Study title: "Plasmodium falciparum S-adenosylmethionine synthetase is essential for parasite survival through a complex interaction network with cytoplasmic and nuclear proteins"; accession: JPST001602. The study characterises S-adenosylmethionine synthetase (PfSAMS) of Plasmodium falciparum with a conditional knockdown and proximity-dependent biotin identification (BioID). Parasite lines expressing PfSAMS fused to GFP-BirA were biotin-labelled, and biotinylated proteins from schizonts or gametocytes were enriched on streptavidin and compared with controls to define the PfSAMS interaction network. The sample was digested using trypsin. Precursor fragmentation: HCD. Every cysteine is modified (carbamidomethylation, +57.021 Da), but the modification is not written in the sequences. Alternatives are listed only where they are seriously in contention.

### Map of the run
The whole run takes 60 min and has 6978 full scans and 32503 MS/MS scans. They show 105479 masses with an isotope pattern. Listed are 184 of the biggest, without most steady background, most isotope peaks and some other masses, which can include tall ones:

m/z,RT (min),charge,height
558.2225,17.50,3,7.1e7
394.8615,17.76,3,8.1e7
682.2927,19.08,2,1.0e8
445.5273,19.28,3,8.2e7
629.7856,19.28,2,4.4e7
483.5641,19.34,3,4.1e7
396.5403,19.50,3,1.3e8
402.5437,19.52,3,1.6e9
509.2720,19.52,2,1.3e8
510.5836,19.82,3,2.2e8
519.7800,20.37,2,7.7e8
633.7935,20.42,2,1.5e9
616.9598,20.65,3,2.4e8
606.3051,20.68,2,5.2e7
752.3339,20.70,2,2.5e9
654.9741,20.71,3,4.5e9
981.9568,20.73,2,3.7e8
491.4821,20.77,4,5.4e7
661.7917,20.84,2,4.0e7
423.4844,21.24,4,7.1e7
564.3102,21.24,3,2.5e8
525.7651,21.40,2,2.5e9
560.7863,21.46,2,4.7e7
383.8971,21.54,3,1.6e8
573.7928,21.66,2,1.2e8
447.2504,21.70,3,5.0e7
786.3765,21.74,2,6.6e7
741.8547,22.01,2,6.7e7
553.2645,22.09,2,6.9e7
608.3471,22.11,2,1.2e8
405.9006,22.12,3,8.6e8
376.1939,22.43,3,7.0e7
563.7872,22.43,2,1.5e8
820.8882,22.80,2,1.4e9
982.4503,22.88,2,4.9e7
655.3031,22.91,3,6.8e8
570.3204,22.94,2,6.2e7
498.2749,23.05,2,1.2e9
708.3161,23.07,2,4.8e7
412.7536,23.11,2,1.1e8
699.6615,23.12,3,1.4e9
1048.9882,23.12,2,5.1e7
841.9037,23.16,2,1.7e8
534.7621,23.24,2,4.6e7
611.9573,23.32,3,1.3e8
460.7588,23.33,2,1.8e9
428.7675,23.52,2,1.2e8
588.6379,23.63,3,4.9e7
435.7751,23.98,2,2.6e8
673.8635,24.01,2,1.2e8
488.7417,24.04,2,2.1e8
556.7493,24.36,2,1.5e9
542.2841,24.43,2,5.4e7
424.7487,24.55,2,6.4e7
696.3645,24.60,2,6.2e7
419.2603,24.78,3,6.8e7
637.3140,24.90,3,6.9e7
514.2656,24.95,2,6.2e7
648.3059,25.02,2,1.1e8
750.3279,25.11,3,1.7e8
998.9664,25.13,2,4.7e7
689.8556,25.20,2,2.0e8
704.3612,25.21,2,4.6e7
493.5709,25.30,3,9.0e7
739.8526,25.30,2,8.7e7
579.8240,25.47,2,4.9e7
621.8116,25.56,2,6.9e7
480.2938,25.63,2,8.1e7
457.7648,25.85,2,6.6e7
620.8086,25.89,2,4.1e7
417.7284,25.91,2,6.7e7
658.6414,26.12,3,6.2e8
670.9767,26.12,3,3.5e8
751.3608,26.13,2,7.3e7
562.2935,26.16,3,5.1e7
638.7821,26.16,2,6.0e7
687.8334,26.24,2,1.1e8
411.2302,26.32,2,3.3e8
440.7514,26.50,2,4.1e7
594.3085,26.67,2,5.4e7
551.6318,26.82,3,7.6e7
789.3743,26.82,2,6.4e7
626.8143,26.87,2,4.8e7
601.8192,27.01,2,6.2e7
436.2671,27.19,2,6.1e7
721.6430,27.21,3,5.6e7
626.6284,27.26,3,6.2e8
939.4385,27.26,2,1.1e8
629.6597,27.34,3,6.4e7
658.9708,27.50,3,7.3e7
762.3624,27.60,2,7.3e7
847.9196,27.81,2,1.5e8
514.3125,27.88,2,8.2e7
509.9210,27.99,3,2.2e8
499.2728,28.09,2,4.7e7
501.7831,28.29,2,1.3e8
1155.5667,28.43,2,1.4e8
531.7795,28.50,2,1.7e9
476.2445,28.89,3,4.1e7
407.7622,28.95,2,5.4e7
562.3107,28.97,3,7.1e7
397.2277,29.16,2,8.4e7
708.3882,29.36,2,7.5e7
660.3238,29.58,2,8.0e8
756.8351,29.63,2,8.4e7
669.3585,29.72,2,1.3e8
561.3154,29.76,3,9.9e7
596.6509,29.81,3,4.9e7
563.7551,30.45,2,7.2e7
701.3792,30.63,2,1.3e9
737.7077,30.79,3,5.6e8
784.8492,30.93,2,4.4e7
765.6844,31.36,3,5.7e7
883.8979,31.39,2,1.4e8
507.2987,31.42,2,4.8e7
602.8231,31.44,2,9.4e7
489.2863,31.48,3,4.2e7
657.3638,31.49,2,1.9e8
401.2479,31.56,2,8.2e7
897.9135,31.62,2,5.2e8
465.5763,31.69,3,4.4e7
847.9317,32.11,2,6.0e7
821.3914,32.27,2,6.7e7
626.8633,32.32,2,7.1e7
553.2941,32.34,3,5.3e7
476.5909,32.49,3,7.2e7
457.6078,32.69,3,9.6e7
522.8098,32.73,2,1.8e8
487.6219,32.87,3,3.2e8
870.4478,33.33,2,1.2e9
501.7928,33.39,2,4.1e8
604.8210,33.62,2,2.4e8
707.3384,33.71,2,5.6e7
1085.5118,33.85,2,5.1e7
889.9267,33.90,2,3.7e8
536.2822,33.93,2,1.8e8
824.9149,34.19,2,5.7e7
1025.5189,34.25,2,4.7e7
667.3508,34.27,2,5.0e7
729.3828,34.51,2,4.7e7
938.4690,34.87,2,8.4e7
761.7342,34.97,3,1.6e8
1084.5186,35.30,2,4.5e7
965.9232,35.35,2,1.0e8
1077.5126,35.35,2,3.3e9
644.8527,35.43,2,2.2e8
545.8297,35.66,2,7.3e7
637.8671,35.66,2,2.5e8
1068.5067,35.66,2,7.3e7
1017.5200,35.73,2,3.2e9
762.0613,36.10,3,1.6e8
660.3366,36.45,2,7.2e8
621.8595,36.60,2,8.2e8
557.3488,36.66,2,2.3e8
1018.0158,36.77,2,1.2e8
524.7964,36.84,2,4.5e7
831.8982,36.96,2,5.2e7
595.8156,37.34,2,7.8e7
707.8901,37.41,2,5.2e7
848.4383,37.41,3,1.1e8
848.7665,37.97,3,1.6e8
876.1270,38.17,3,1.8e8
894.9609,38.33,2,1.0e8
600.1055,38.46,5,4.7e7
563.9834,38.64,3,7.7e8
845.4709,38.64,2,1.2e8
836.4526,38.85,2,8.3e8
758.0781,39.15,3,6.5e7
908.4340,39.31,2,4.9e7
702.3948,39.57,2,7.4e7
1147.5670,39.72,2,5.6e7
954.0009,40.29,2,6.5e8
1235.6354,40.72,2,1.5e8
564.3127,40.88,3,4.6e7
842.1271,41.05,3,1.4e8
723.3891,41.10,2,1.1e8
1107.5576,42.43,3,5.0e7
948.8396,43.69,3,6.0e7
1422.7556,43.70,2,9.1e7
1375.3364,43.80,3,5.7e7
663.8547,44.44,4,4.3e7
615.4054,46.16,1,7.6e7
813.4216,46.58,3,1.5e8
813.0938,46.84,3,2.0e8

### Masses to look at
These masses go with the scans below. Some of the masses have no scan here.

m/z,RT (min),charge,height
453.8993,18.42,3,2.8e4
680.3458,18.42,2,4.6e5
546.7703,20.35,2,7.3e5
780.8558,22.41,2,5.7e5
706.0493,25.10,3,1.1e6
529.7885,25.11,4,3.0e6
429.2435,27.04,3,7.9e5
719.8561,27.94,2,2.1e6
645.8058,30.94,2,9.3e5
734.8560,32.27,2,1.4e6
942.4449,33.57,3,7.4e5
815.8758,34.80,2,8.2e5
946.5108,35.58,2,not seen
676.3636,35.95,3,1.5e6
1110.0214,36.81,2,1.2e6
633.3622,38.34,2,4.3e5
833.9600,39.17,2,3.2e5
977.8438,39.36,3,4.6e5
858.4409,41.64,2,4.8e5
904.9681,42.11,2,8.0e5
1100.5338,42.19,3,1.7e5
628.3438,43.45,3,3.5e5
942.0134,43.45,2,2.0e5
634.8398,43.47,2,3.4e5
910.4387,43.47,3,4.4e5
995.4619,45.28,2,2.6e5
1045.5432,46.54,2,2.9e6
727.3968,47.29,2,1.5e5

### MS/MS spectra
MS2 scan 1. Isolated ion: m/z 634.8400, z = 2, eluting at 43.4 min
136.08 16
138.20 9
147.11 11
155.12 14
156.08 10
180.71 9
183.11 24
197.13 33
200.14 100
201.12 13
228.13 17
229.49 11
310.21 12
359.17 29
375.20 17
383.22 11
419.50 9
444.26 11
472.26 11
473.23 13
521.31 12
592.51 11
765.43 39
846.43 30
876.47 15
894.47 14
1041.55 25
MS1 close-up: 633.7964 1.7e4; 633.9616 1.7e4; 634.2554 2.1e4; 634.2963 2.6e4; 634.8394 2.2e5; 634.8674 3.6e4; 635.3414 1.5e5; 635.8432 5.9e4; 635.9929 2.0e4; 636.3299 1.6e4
Hits:
1. NLFEPFNIFK | 99%
Annotated peaks: 147.11 is y1; 521.31 is y4; 765.43 is y6; 383.22 is y6^2+; 894.47 is y7; 1041.55 is y8; 228.13 is b2; 375.20 is b3; 876.47 is y7-18; 200.14 is a2; 359.17 is int PFN

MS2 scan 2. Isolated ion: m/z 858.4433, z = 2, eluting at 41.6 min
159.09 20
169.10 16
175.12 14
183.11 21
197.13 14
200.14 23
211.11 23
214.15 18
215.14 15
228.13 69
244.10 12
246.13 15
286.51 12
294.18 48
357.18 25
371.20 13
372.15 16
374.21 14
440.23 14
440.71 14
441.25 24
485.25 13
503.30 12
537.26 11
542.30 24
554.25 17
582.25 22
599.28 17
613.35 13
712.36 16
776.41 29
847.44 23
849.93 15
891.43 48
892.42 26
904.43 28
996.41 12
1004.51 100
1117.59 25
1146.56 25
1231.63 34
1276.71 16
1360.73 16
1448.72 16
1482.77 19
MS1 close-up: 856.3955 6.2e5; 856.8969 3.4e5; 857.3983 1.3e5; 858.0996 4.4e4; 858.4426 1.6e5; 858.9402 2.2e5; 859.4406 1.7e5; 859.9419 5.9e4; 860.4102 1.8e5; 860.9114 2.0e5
Hits:
1. LNEQNILDYATFFK | 90%
Annotated peaks: 294.18 is y2; 441.25 is y3; 542.30 is y4; 776.41 is y6; 891.43 is y7; 1004.51 is y8; 1117.59 is y9; 1231.63 is y10; 228.13 is b2; 357.18 is b3; 599.28 is b5; 712.36 is b6; 211.11 is b2-17; 582.25 is b5-17; 200.14 is a2; 849.93 is prec-17^2+; 244.10 is int NE; 372.15 is int NEQ

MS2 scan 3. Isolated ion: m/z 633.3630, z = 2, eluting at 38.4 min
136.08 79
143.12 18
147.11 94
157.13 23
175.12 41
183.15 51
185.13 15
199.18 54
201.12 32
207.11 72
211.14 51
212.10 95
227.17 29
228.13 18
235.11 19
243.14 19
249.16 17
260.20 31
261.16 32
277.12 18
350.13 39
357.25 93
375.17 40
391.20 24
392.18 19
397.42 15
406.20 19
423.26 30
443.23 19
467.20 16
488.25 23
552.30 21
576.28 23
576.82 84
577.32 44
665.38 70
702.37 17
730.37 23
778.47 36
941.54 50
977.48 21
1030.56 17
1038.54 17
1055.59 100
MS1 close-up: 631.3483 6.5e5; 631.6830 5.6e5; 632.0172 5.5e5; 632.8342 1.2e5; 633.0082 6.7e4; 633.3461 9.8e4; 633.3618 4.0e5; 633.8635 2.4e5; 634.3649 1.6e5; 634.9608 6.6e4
Hits:
1. LPNYILEYIK | 99%
Annotated peaks: 147.11 is y1; 260.20 is y2; 423.26 is y3; 552.30 is y4; 665.38 is y5; 778.47 is y6; 941.54 is y7; 1055.59 is y8; 576.82 is y9^2+; 211.14 is b2; 488.25 is b4; 1038.54 is y8-17; 183.15 is a2; 199.18 is int IL-28; 212.10 is int PN; 227.17 is int IL; 243.14 is int LE; 375.17 is int PNY; 391.20 is int NYI; 406.20 is int LEY; 136.08 is immonium Y

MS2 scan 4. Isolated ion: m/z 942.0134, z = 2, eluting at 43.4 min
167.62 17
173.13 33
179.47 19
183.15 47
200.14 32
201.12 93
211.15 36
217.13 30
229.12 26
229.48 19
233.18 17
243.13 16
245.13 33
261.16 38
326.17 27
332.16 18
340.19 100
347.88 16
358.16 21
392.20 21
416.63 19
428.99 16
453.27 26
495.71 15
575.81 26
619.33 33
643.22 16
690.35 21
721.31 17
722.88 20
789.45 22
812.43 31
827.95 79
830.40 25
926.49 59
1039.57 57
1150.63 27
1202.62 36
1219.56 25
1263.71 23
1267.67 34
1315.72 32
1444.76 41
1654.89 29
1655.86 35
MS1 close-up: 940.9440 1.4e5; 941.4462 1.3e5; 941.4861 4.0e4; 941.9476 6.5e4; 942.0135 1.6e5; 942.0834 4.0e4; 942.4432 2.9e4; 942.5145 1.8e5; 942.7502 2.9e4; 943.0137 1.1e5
Hits:
1. DIPIEIYLHAVNIMNK | 99%
Annotated peaks: 261.16 is y2; 392.20 is y3; 619.33 is y5; 926.49 is y8; 1039.57 is y9; 1202.62 is y10; 1315.72 is y11; 1444.76 is y12; 722.88 is y12^2+; 1654.89 is y14; 827.95 is y14^2+; 229.12 is b2; 326.17 is b3; 201.12 is a2; 183.15 is int IP-28; 211.15 is int IP; 243.13 is int IE; 340.19 is int PIE; 453.27 is int IPIE

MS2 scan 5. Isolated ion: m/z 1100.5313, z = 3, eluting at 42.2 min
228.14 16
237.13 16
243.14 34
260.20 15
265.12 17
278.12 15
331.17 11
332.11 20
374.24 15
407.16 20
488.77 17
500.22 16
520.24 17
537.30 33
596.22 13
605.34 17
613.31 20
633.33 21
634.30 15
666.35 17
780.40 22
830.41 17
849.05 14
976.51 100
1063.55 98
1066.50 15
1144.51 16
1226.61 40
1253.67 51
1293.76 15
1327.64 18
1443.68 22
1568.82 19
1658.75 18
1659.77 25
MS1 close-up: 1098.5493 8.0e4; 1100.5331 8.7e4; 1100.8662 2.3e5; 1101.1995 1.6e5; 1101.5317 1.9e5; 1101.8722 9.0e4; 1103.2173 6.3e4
Hits:
1. LEYNLMNTSLISVYTDDTYSPVNEYNIK | 99%
Annotated peaks: 260.20 is y2; 374.24 is y3; 537.30 is y4; 666.35 is y5; 780.40 is y6; 976.51 is y8; 488.77 is y8^2+; 1063.55 is y9; 1226.61 is y10; 1327.64 is y11; 1658.75 is y14; 243.14 is b2; 520.24 is b4; 633.33 is b5; 1066.50 is b9; 605.34 is a5; 228.14 is int NL; 237.13 is int YT-28; 265.12 is int YT; 278.12 is int YN; 332.11 is int TDD; 407.16 is int EYN

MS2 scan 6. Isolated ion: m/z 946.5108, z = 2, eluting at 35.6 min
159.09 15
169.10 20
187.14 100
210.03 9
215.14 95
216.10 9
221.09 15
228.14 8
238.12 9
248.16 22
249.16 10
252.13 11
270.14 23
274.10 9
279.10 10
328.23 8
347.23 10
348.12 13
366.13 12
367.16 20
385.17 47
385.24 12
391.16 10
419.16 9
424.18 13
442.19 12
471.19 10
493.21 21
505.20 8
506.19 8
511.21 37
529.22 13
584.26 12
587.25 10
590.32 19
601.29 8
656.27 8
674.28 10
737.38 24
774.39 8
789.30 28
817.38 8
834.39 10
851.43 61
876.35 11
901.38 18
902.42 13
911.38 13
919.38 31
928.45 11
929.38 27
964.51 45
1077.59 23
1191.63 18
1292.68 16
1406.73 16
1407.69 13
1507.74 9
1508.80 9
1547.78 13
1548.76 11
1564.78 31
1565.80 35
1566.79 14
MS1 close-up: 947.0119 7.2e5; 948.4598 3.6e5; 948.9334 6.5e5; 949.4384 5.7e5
Hits:
1. TLIGTNTNLINFNEVTK | 99%
Annotated peaks: 248.16 is y2; 347.23 is y3; 590.32 is y5; 737.38 is y6; 851.43 is y7; 964.51 is y8; 1077.59 is y9; 1191.63 is y10; 1292.68 is y11; 1406.73 is y12; 1564.78 is y14; 215.14 is b2; 328.23 is b3; 385.24 is b4; 834.39 is y7-17; 1547.78 is y14-17; 774.39 is y14-17^2+; 187.14 is a2; 216.10 is int TN; 228.14 is int NL; 391.16 is int FNE; 505.20 is int NFNE

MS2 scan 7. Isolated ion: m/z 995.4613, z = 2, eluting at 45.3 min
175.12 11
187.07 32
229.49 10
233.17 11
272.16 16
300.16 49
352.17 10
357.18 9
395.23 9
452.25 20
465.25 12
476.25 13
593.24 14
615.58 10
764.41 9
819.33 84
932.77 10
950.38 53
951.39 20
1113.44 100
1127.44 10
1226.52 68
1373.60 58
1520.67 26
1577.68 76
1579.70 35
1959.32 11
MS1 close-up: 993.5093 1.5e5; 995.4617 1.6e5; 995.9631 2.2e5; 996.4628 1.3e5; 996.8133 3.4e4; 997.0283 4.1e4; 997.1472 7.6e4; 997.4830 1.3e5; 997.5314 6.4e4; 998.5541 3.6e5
Hits:
1. EGLIGFFIYMPECEER | 99%
Annotated peaks: 175.12 is y1; 593.24 is y4; 819.33 is y6; 950.38 is y7; 1113.44 is y8; 1226.52 is y9; 1373.60 is y10; 1520.67 is y11; 1577.68 is y12; 187.07 is b2; 300.16 is b3; 764.41 is b7; 395.23 is b4-18; 452.25 is b5-18; 272.16 is a3; 352.17 is int GFF; 465.25 is int IGFF

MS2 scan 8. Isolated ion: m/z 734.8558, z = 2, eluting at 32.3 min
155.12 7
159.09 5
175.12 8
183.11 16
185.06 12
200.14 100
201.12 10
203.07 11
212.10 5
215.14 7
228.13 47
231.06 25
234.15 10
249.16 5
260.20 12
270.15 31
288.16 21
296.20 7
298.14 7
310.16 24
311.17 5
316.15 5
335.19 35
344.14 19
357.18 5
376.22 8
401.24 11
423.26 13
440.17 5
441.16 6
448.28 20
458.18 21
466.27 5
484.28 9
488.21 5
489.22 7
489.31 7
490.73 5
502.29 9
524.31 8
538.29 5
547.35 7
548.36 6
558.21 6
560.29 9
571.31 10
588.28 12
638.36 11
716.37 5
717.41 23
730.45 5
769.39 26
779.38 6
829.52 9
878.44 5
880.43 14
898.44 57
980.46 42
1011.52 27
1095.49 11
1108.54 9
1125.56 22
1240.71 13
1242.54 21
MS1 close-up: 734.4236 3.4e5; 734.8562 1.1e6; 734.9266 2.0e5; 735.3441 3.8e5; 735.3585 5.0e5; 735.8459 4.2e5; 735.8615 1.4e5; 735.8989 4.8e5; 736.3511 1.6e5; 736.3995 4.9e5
Hits:
1. DDLNIEMNTYLK | 99%
Annotated peaks: 260.20 is y2; 423.26 is y3; 524.31 is y4; 638.36 is y5; 769.39 is y6; 898.44 is y7; 1011.52 is y8; 1125.56 is y9; 231.06 is b2; 344.14 is b3; 880.43 is y7-18; 1108.54 is y9-17; 440.17 is b4-18; 441.16 is b4-17; 203.07 is a2; 316.15 is a3; 488.21 is int NIEM

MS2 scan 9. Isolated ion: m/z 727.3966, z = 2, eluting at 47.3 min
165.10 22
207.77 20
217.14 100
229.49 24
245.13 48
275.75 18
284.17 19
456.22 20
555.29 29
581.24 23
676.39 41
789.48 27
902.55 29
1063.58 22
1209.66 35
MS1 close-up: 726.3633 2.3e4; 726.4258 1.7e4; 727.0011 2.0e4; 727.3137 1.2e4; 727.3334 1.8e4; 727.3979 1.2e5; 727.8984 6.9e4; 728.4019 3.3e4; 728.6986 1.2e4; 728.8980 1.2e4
Hits:
1. MLFCLLSSLIEK | 90%
Annotated peaks: 676.39 is y6; 789.48 is y7; 902.55 is y8; 1209.66 is y10; 245.13 is b2; 217.14 is a2

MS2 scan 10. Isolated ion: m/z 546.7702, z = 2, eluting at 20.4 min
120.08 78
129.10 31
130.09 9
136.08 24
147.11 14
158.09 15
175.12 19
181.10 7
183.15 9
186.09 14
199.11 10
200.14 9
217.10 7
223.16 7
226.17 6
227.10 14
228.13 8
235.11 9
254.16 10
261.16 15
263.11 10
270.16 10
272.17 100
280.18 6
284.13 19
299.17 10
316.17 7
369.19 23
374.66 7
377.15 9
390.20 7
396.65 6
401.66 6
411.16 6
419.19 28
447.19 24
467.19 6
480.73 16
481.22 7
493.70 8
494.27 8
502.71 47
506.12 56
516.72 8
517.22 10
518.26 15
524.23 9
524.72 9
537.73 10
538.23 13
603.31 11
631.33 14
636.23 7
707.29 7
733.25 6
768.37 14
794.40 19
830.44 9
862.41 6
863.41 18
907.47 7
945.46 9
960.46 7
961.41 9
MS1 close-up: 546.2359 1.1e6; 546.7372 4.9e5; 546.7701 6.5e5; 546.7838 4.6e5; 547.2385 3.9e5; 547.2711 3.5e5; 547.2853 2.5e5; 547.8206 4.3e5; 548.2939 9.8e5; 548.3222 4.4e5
Hits:
1. FDNLNVENK | 99%
Annotated peaks: 147.11 is y1; 261.16 is y2; 390.20 is y3; 603.31 is y5; 830.44 is y7; 945.46 is y8; 263.11 is b2; 377.15 is b3; 129.10 is y1-18; 130.09 is y1-17; 235.11 is a2; 120.08 is immonium F
Probably mixed in: NAIYHATFR, 2+, precursor 546.78. Ions: 175.12 is y1; 186.09 is b2; 299.17 is b3; 494.27 is y4; 631.33 is y5; 907.47 is y7

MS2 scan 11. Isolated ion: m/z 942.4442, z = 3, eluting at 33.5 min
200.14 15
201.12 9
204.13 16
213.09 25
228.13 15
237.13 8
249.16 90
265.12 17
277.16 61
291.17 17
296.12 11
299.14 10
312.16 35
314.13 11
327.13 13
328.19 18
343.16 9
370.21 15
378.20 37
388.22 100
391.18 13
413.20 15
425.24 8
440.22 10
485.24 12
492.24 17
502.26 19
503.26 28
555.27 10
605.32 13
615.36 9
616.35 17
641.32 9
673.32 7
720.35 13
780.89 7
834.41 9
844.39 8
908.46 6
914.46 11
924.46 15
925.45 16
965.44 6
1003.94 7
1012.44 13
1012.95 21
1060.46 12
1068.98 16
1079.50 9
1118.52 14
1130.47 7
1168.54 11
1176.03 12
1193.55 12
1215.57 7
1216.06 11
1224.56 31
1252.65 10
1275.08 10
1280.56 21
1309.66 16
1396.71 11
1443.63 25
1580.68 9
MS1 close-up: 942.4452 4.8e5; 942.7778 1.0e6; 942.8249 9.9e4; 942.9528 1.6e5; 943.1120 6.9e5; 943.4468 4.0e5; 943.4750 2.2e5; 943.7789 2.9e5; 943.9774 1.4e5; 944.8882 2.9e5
Hits:
1. IYTPDVITDLNHYSNNMNDLNSSGK | 99%
Annotated peaks: 204.13 is y2; 291.17 is y3; 492.24 is y5; 605.32 is y6; 720.35 is y7; 834.41 is y8; 965.44 is y9; 1280.56 is y12; 1443.63 is y13; 1580.68 is y14; 1012.44 is y18^2+; 1068.98 is y19^2+; 1118.52 is y20^2+; 1176.03 is y21^2+; 1275.08 is y23^2+; 277.16 is b2; 378.20 is b3; 1224.56 is b21^2+; 1003.94 is y18-17^2+; 1060.46 is y19-17^2+; 1215.57 is b21-18^2+; 1216.06 is b21-17^2+; 249.16 is a2; 200.14 is int LN-28; 213.09 is int PD; 228.13 is int LN; 237.13 is int YT-28; 265.12 is int YT; 296.12 is int TPD-18; 312.16 is int PDV; 314.13 is int TPD; 328.19 is int DVI; 343.16 is int DLN; 413.20 is int TPDV; 425.24 is int PDVI; 641.32 is int PDVITD; 1012.95 is y18^2+ isotope

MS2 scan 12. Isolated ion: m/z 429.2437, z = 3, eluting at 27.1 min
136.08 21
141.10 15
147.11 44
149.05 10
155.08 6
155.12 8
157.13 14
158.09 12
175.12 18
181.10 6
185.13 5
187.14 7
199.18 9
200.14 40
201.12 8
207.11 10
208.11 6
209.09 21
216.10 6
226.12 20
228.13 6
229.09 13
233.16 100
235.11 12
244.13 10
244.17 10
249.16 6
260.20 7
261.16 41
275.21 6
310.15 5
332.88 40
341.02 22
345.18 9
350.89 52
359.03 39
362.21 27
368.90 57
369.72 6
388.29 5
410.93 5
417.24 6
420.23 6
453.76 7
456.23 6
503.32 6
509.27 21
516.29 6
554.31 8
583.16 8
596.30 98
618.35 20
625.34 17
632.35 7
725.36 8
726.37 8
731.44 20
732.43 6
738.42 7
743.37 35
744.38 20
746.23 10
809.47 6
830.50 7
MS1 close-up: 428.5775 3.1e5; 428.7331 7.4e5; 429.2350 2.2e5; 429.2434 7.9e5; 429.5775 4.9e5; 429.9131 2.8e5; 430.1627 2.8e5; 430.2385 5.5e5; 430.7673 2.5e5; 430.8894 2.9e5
Hits:
1. NINNVIDDLKK | 90%
Annotated peaks: 147.11 is y1; 275.21 is y2; 388.29 is y3; 503.32 is y4; 618.35 is y5; 731.44 is y6; 830.50 is y7; 228.13 is b2; 456.23 is b4; 200.14 is a2

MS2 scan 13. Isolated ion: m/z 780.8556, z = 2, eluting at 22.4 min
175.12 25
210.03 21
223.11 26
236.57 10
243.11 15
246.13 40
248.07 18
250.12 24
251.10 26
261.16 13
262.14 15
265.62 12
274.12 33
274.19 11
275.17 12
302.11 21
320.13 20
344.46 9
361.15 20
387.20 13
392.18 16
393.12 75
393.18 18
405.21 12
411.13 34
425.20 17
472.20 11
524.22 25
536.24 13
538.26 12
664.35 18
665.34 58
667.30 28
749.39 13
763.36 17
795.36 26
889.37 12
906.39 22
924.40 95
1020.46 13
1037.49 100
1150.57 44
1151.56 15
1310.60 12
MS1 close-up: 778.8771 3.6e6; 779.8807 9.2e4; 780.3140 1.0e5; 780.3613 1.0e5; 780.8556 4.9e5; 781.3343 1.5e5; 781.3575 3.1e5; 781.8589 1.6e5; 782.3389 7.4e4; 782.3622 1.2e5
Hits:
1. YSCLIEQNQYDK | 99%
Annotated peaks: 262.14 is y2; 425.20 is y3; 667.30 is y5; 795.36 is y6; 924.40 is y7; 1037.49 is y8; 1150.57 is y9; 1310.60 is y10; 251.10 is b2; 411.13 is b3; 524.22 is b4; 536.24 is y4-17; 906.39 is y7-18; 1020.46 is y8-17; 393.12 is b3-18; 223.11 is a2; 243.11 is int QN; 246.13 is int CL-28; 248.07 is int SC; 274.12 is int CL; 361.15 is int SCL; 387.20 is int CLI

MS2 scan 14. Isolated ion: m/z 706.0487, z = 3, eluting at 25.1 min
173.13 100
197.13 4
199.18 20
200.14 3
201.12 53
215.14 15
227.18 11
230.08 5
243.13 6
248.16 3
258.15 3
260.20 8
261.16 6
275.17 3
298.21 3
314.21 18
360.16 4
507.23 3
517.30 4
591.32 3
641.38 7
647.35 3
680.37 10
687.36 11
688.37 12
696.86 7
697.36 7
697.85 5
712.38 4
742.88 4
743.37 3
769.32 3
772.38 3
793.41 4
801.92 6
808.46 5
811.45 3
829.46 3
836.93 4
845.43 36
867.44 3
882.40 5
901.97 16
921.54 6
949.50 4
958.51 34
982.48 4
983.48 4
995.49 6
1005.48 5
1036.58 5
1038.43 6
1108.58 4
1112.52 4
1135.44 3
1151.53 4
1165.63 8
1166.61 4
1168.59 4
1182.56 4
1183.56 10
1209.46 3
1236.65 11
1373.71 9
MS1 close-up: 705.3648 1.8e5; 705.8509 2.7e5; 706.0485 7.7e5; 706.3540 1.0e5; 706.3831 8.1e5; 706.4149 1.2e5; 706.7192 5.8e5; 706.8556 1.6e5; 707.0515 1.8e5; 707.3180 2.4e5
Hits:
1. TVLISTQHAEDIKYEQLK | 99%
Annotated peaks: 260.20 is y2; 517.30 is y4; 680.37 is y5; 808.46 is y6; 921.54 is y7; 1036.58 is y8; 1165.63 is y9; 1236.65 is y10; 1373.71 is y11; 687.36 is y11^2+; 801.92 is y13^2+; 845.43 is y14^2+; 901.97 is y15^2+; 958.51 is y16^2+; 201.12 is b2; 314.21 is b3; 742.88 is y12-17^2+; 836.93 is y14-17^2+; 949.50 is y16-18^2+; 173.13 is a2; 199.18 is int LI-28; 227.18 is int LI

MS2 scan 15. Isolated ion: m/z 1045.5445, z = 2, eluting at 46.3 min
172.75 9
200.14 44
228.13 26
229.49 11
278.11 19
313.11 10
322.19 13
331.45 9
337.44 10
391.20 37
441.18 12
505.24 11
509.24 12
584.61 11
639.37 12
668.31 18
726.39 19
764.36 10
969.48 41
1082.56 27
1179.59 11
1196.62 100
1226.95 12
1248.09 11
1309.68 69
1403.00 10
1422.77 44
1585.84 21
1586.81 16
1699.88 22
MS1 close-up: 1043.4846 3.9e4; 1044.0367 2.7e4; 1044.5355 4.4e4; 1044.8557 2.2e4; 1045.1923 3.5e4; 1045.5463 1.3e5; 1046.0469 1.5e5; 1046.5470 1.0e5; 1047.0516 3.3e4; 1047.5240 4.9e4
Hits:
1. NLYNYLINLNESGFIFR | 99%
Annotated peaks: 322.19 is y2; 639.37 is y5; 726.39 is y6; 969.48 is y8; 1082.56 is y9; 1196.62 is y10; 1309.68 is y11; 1422.77 is y12; 1585.84 is y13; 1699.88 is y14; 228.13 is b2; 391.20 is b3; 505.24 is b4; 668.31 is b5; 1179.59 is y10-17; 764.36 is b6-17; 200.14 is a2; 278.11 is int YN; 441.18 is int YNY

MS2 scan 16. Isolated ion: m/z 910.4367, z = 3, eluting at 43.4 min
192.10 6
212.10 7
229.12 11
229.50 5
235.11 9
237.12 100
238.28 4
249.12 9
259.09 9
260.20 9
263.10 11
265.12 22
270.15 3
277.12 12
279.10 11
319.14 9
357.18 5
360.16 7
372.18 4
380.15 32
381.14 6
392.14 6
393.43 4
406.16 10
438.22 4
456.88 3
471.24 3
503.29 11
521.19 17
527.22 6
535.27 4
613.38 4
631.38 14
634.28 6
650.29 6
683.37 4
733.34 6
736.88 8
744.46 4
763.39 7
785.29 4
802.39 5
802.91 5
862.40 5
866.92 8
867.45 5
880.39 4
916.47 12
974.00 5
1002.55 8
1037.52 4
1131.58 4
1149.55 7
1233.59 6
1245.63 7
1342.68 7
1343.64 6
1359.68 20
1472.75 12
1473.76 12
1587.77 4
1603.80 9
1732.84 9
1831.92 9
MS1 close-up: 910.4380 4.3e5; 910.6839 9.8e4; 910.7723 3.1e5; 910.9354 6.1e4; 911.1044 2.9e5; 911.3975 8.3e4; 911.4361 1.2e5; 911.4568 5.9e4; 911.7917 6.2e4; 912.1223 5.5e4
Hits:
1. TYDFEEIVEMLNNEEEIKNEIK | 99%
Annotated peaks: 260.20 is y2; 503.29 is y4; 631.38 is y5; 744.46 is y6; 1002.55 is y8; 1131.58 is y9; 1245.63 is y10; 1359.68 is y11; 1472.75 is y12; 736.88 is y12^2+; 1603.80 is y13; 802.39 is y13^2+; 1732.84 is y14; 866.92 is y14^2+; 1831.92 is y15; 916.47 is y15^2+; 1037.52 is y17^2+; 265.12 is b2; 380.15 is b3; 527.22 is b4; 785.29 is b6; 613.38 is y5-18; 880.39 is b7-18; 237.12 is a2; 229.12 is int VE; 235.11 is int DF-28; 249.12 is int FE-28; 259.09 is int EE; 263.10 is int DF; 277.12 is int FE; 279.10 is int YD; 360.16 is int VEM; 372.18 is int EEI; 406.16 is int FEE; 471.24 is int EEIV; 521.19 is int DFEE; 1473.76 is y12 isotope

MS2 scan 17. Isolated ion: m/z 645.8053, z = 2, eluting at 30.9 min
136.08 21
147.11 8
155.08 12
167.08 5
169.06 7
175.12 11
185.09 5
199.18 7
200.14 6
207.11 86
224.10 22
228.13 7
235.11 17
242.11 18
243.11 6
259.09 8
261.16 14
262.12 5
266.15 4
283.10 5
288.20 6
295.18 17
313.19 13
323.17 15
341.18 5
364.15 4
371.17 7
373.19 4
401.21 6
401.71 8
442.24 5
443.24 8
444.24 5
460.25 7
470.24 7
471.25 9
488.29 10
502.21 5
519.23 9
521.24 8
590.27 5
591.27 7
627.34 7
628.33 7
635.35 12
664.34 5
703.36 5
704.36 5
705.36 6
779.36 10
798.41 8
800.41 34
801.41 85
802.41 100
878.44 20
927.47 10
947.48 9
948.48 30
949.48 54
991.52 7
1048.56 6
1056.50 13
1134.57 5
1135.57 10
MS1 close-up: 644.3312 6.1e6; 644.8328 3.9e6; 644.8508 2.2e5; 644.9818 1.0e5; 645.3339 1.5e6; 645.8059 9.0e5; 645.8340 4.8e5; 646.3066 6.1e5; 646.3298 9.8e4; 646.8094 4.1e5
Hits:
1. SFEEYFNINK | 99%
Annotated peaks: 147.11 is y1; 261.16 is y2; 488.29 is y4; 635.35 is y5; 798.41 is y6; 927.47 is y7; 1056.50 is y8; 235.11 is b2; 364.15 is b3; 471.25 is y4-17; 207.11 is a2; 136.08 is immonium Y
Probably mixed in: GPSVFPLAPCSR, 2+, precursor 644.33. Ions: 155.08 is b2; 175.12 is y1; 242.11 is b3; 341.18 is b4; 519.23 is y4; 590.27 is y5; 703.36 is y6; 800.41 is y7; 947.48 is y8

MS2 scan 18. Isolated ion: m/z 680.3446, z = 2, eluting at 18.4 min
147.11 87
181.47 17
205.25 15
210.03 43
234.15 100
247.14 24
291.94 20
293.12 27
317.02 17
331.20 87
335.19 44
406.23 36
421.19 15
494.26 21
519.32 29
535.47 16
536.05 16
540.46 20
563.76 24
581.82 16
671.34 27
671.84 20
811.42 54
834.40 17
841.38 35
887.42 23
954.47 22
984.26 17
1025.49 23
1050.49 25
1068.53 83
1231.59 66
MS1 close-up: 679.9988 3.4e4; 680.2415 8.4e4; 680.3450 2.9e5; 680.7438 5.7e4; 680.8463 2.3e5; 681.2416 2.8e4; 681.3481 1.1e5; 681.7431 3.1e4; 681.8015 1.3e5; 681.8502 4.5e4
Hits:
1. KYEQYELATSK | 99%
Annotated peaks: 147.11 is y1; 234.15 is y2; 335.19 is y3; 406.23 is y4; 519.32 is y5; 811.42 is y7; 1068.53 is y9; 1231.59 is y10; 841.38 is b6; 421.19 is b6^2+; 954.47 is b7; 1025.49 is b8; 671.34 is prec-18^2+; 671.84 is prec-17^2+; 293.12 is int YE

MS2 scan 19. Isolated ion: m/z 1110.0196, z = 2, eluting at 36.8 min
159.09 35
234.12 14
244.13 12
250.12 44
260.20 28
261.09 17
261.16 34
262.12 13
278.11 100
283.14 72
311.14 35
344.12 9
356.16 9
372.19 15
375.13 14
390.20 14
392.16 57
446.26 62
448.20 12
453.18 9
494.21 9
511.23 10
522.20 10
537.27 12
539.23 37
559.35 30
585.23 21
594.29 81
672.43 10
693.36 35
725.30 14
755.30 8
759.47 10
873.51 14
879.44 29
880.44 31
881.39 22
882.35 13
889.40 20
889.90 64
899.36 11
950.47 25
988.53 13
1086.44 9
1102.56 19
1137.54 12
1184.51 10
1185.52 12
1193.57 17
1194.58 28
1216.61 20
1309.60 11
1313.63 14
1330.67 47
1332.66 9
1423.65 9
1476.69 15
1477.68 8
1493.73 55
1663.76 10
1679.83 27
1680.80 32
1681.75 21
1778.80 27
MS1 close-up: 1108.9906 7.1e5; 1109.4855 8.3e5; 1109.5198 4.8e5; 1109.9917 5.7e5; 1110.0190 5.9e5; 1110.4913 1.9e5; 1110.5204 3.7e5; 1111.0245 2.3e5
Hits:
1. NYNFWYNNNDNSLIGEIK selected as M+1 | 99%
Annotated peaks: 260.20 is y2; 446.26 is y4; 559.35 is y5; 672.43 is y6; 759.47 is y7; 873.51 is y8; 988.53 is y9; 1102.56 is y10; 1216.61 is y11; 1330.67 is y12; 1493.73 is y13; 278.11 is b2; 392.16 is b3; 539.23 is b4; 725.30 is b5; 1313.63 is y12-17; 1476.69 is y13-17; 261.09 is b2-17; 375.13 is b3-17; 522.20 is b4-17; 250.12 is a2; 511.23 is a4; 234.12 is int NF-28; 262.12 is int NF; 448.20 is int NFW; 159.09 is immonium W

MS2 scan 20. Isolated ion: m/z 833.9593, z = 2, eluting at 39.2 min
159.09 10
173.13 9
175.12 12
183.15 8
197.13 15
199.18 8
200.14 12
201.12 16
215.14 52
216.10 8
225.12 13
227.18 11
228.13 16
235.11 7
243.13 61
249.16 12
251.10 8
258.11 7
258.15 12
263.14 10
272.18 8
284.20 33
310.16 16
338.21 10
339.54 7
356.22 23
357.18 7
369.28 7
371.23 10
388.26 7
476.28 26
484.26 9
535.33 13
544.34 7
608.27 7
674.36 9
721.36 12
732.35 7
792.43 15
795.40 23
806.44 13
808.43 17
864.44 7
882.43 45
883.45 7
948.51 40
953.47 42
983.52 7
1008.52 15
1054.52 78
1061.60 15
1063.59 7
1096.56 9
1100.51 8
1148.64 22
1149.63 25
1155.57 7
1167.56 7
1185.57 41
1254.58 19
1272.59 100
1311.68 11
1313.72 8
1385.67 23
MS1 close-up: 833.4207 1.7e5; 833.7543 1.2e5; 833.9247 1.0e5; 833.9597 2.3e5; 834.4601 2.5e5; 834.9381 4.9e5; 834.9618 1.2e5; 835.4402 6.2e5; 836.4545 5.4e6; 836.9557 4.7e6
Hits:
1. ELLYSLGVQEFIQK | 99%
Annotated peaks: 388.26 is y3; 535.33 is y4; 792.43 is y6; 948.51 is y8; 1061.60 is y9; 1148.64 is y10; 1311.68 is y11; 243.13 is b2; 356.22 is b3; 258.15 is y2-17; 371.23 is y3-17; 225.12 is b2-18; 338.21 is b3-18; 215.14 is a2; 357.18 is int VQE; 1149.63 is y10 isotope

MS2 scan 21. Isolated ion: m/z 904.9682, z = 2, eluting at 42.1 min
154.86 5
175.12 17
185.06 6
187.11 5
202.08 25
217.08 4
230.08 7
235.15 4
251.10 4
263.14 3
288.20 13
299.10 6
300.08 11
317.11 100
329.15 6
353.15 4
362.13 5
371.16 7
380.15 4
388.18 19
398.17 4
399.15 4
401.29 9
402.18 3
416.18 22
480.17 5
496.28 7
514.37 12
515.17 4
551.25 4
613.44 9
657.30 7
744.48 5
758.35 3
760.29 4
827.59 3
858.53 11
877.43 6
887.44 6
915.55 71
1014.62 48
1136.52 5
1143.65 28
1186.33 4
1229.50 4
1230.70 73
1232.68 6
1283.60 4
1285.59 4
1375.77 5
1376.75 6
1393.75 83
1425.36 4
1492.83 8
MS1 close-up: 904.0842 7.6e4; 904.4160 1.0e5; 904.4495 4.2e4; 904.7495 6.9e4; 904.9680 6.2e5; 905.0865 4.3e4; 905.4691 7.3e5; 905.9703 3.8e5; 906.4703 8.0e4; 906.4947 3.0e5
Hits:
1. SNDVYSEVGNMVLILR | 99%
Annotated peaks: 175.12 is y1; 288.20 is y2; 401.29 is y3; 514.37 is y4; 613.44 is y5; 744.48 is y6; 858.53 is y7; 915.55 is y8; 1014.62 is y9; 1143.65 is y10; 1230.70 is y11; 1393.75 is y12; 1492.83 is y13; 202.08 is b2; 317.11 is b3; 416.18 is b4; 185.06 is b2-17; 299.10 is b3-18; 300.08 is b3-17; 398.17 is b4-18; 399.15 is b4-17; 388.18 is a4; 217.08 is int SE; 230.08 is int ND; 235.15 is int VY-28; 251.10 is int YS; 263.14 is int VY; 329.15 is int NDV; 362.13 is int YSE-18; 380.15 is int YSE; 402.18 is int VGNM

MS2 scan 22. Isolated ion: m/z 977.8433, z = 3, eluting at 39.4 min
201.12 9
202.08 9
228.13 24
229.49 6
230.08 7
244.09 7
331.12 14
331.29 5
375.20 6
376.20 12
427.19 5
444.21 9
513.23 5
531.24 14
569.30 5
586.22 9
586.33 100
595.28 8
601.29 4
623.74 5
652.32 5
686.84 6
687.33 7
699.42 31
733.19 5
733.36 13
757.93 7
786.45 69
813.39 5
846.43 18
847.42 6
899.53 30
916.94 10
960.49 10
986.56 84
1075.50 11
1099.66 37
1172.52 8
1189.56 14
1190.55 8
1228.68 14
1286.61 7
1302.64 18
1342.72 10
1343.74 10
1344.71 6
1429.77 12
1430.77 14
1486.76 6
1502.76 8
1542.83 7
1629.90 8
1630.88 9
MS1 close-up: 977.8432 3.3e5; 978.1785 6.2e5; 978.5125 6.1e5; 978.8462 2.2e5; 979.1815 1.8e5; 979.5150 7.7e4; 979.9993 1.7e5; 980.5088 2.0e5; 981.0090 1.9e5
Hits:
1. INFDKDINDNISLSNEISLSLPINSR | 99%
Annotated peaks: 376.20 is y3; 586.33 is y5; 699.42 is y6; 786.45 is y7; 899.53 is y8; 986.56 is y9; 1099.66 is y10; 1228.68 is y11; 1342.72 is y12; 1429.77 is y13; 1629.90 is y15; 228.13 is b2; 375.20 is b3; 733.36 is b6; 846.43 is b7; 960.49 is b8; 1075.50 is b9; 1189.56 is b10; 595.28 is b10^2+; 1302.64 is b11; 1502.76 is b13; 916.94 is b16^2+; 569.30 is y5-17; 601.29 is b5-17; 1172.52 is b10-17; 201.12 is int IS; 202.08 is int SN; 230.08 is int ND; 244.09 is int NE; 331.12 is int SNE; 444.21 is int LSNE; 1430.77 is y13 isotope

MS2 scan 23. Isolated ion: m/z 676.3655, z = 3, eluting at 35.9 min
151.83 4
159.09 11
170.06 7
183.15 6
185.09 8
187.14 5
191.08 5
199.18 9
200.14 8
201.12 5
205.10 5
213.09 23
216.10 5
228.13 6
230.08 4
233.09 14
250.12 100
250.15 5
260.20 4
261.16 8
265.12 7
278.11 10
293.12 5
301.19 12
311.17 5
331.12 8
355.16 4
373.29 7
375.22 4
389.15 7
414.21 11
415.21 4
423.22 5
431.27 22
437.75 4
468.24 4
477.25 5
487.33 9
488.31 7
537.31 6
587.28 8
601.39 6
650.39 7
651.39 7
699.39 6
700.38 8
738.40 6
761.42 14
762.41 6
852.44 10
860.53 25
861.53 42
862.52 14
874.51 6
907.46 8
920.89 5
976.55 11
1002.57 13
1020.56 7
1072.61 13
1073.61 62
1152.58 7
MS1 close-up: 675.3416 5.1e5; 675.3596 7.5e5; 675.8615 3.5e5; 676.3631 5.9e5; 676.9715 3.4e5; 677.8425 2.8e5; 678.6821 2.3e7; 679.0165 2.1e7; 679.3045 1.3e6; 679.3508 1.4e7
Hits:
1. IYHPNINTAGAICLDILK selected as M+1 | 99%
Annotated peaks: 260.20 is y2; 373.29 is y3; 187.14 is y3^2+; 488.31 is y4; 601.39 is y5; 761.42 is y6; 874.51 is y7; 437.75 is y7^2+; 1002.57 is y9; 1073.61 is y10; 537.31 is y10^2+; 414.21 is b3; 738.40 is b6; 852.44 is b7; 477.25 is b8^2+; 1152.58 is b11; 468.24 is b8-18^2+; 389.15 is int CLD

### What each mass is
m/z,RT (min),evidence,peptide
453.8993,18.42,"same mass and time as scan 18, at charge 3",KYEQYELATSK
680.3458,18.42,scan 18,KYEQYELATSK
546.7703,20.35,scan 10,FDNLNVENK
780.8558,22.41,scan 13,YSCLIEQNQYDK
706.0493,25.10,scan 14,TVLISTQHAEDIKYEQLK
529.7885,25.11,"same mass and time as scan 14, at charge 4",TVLISTQHAEDIKYEQLK
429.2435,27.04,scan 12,NINNVIDDLKK
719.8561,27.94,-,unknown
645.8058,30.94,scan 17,SFEEYFNINK
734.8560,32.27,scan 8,DDLNIEMNTYLK
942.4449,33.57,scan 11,IYTPDVITDLNHYSNNMNDLNSSGK
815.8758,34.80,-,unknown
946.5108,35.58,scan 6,TLIGTNTNLINFNEVTK
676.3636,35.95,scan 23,IYHPNINTAGAICLDILK selected as M+1
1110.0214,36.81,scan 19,NYNFWYNNNDNSLIGEIK selected as M+1
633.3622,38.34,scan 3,LPNYILEYIK
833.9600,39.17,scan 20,ELLYSLGVQEFIQK
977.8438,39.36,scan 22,INFDKDINDNISLSNEISLSLPINSR
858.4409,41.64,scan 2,LNEQNILDYATFFK
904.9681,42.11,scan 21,SNDVYSEVGNMVLILR
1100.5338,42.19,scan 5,LEYNLMNTSLISVYTDDTYSPVNEYNIK
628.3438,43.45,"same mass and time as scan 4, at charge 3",DIPIEIYLHAVNIMNK
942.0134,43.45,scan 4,DIPIEIYLHAVNIMNK
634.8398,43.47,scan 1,NLFEPFNIFK
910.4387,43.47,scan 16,TYDFEEIVEMLNNEEEIKNEIK
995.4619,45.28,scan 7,EGLIGFFIYMPECEER
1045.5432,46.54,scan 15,NLYNYLINLNESGFIFR
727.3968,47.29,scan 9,MLFCLLSSLIEK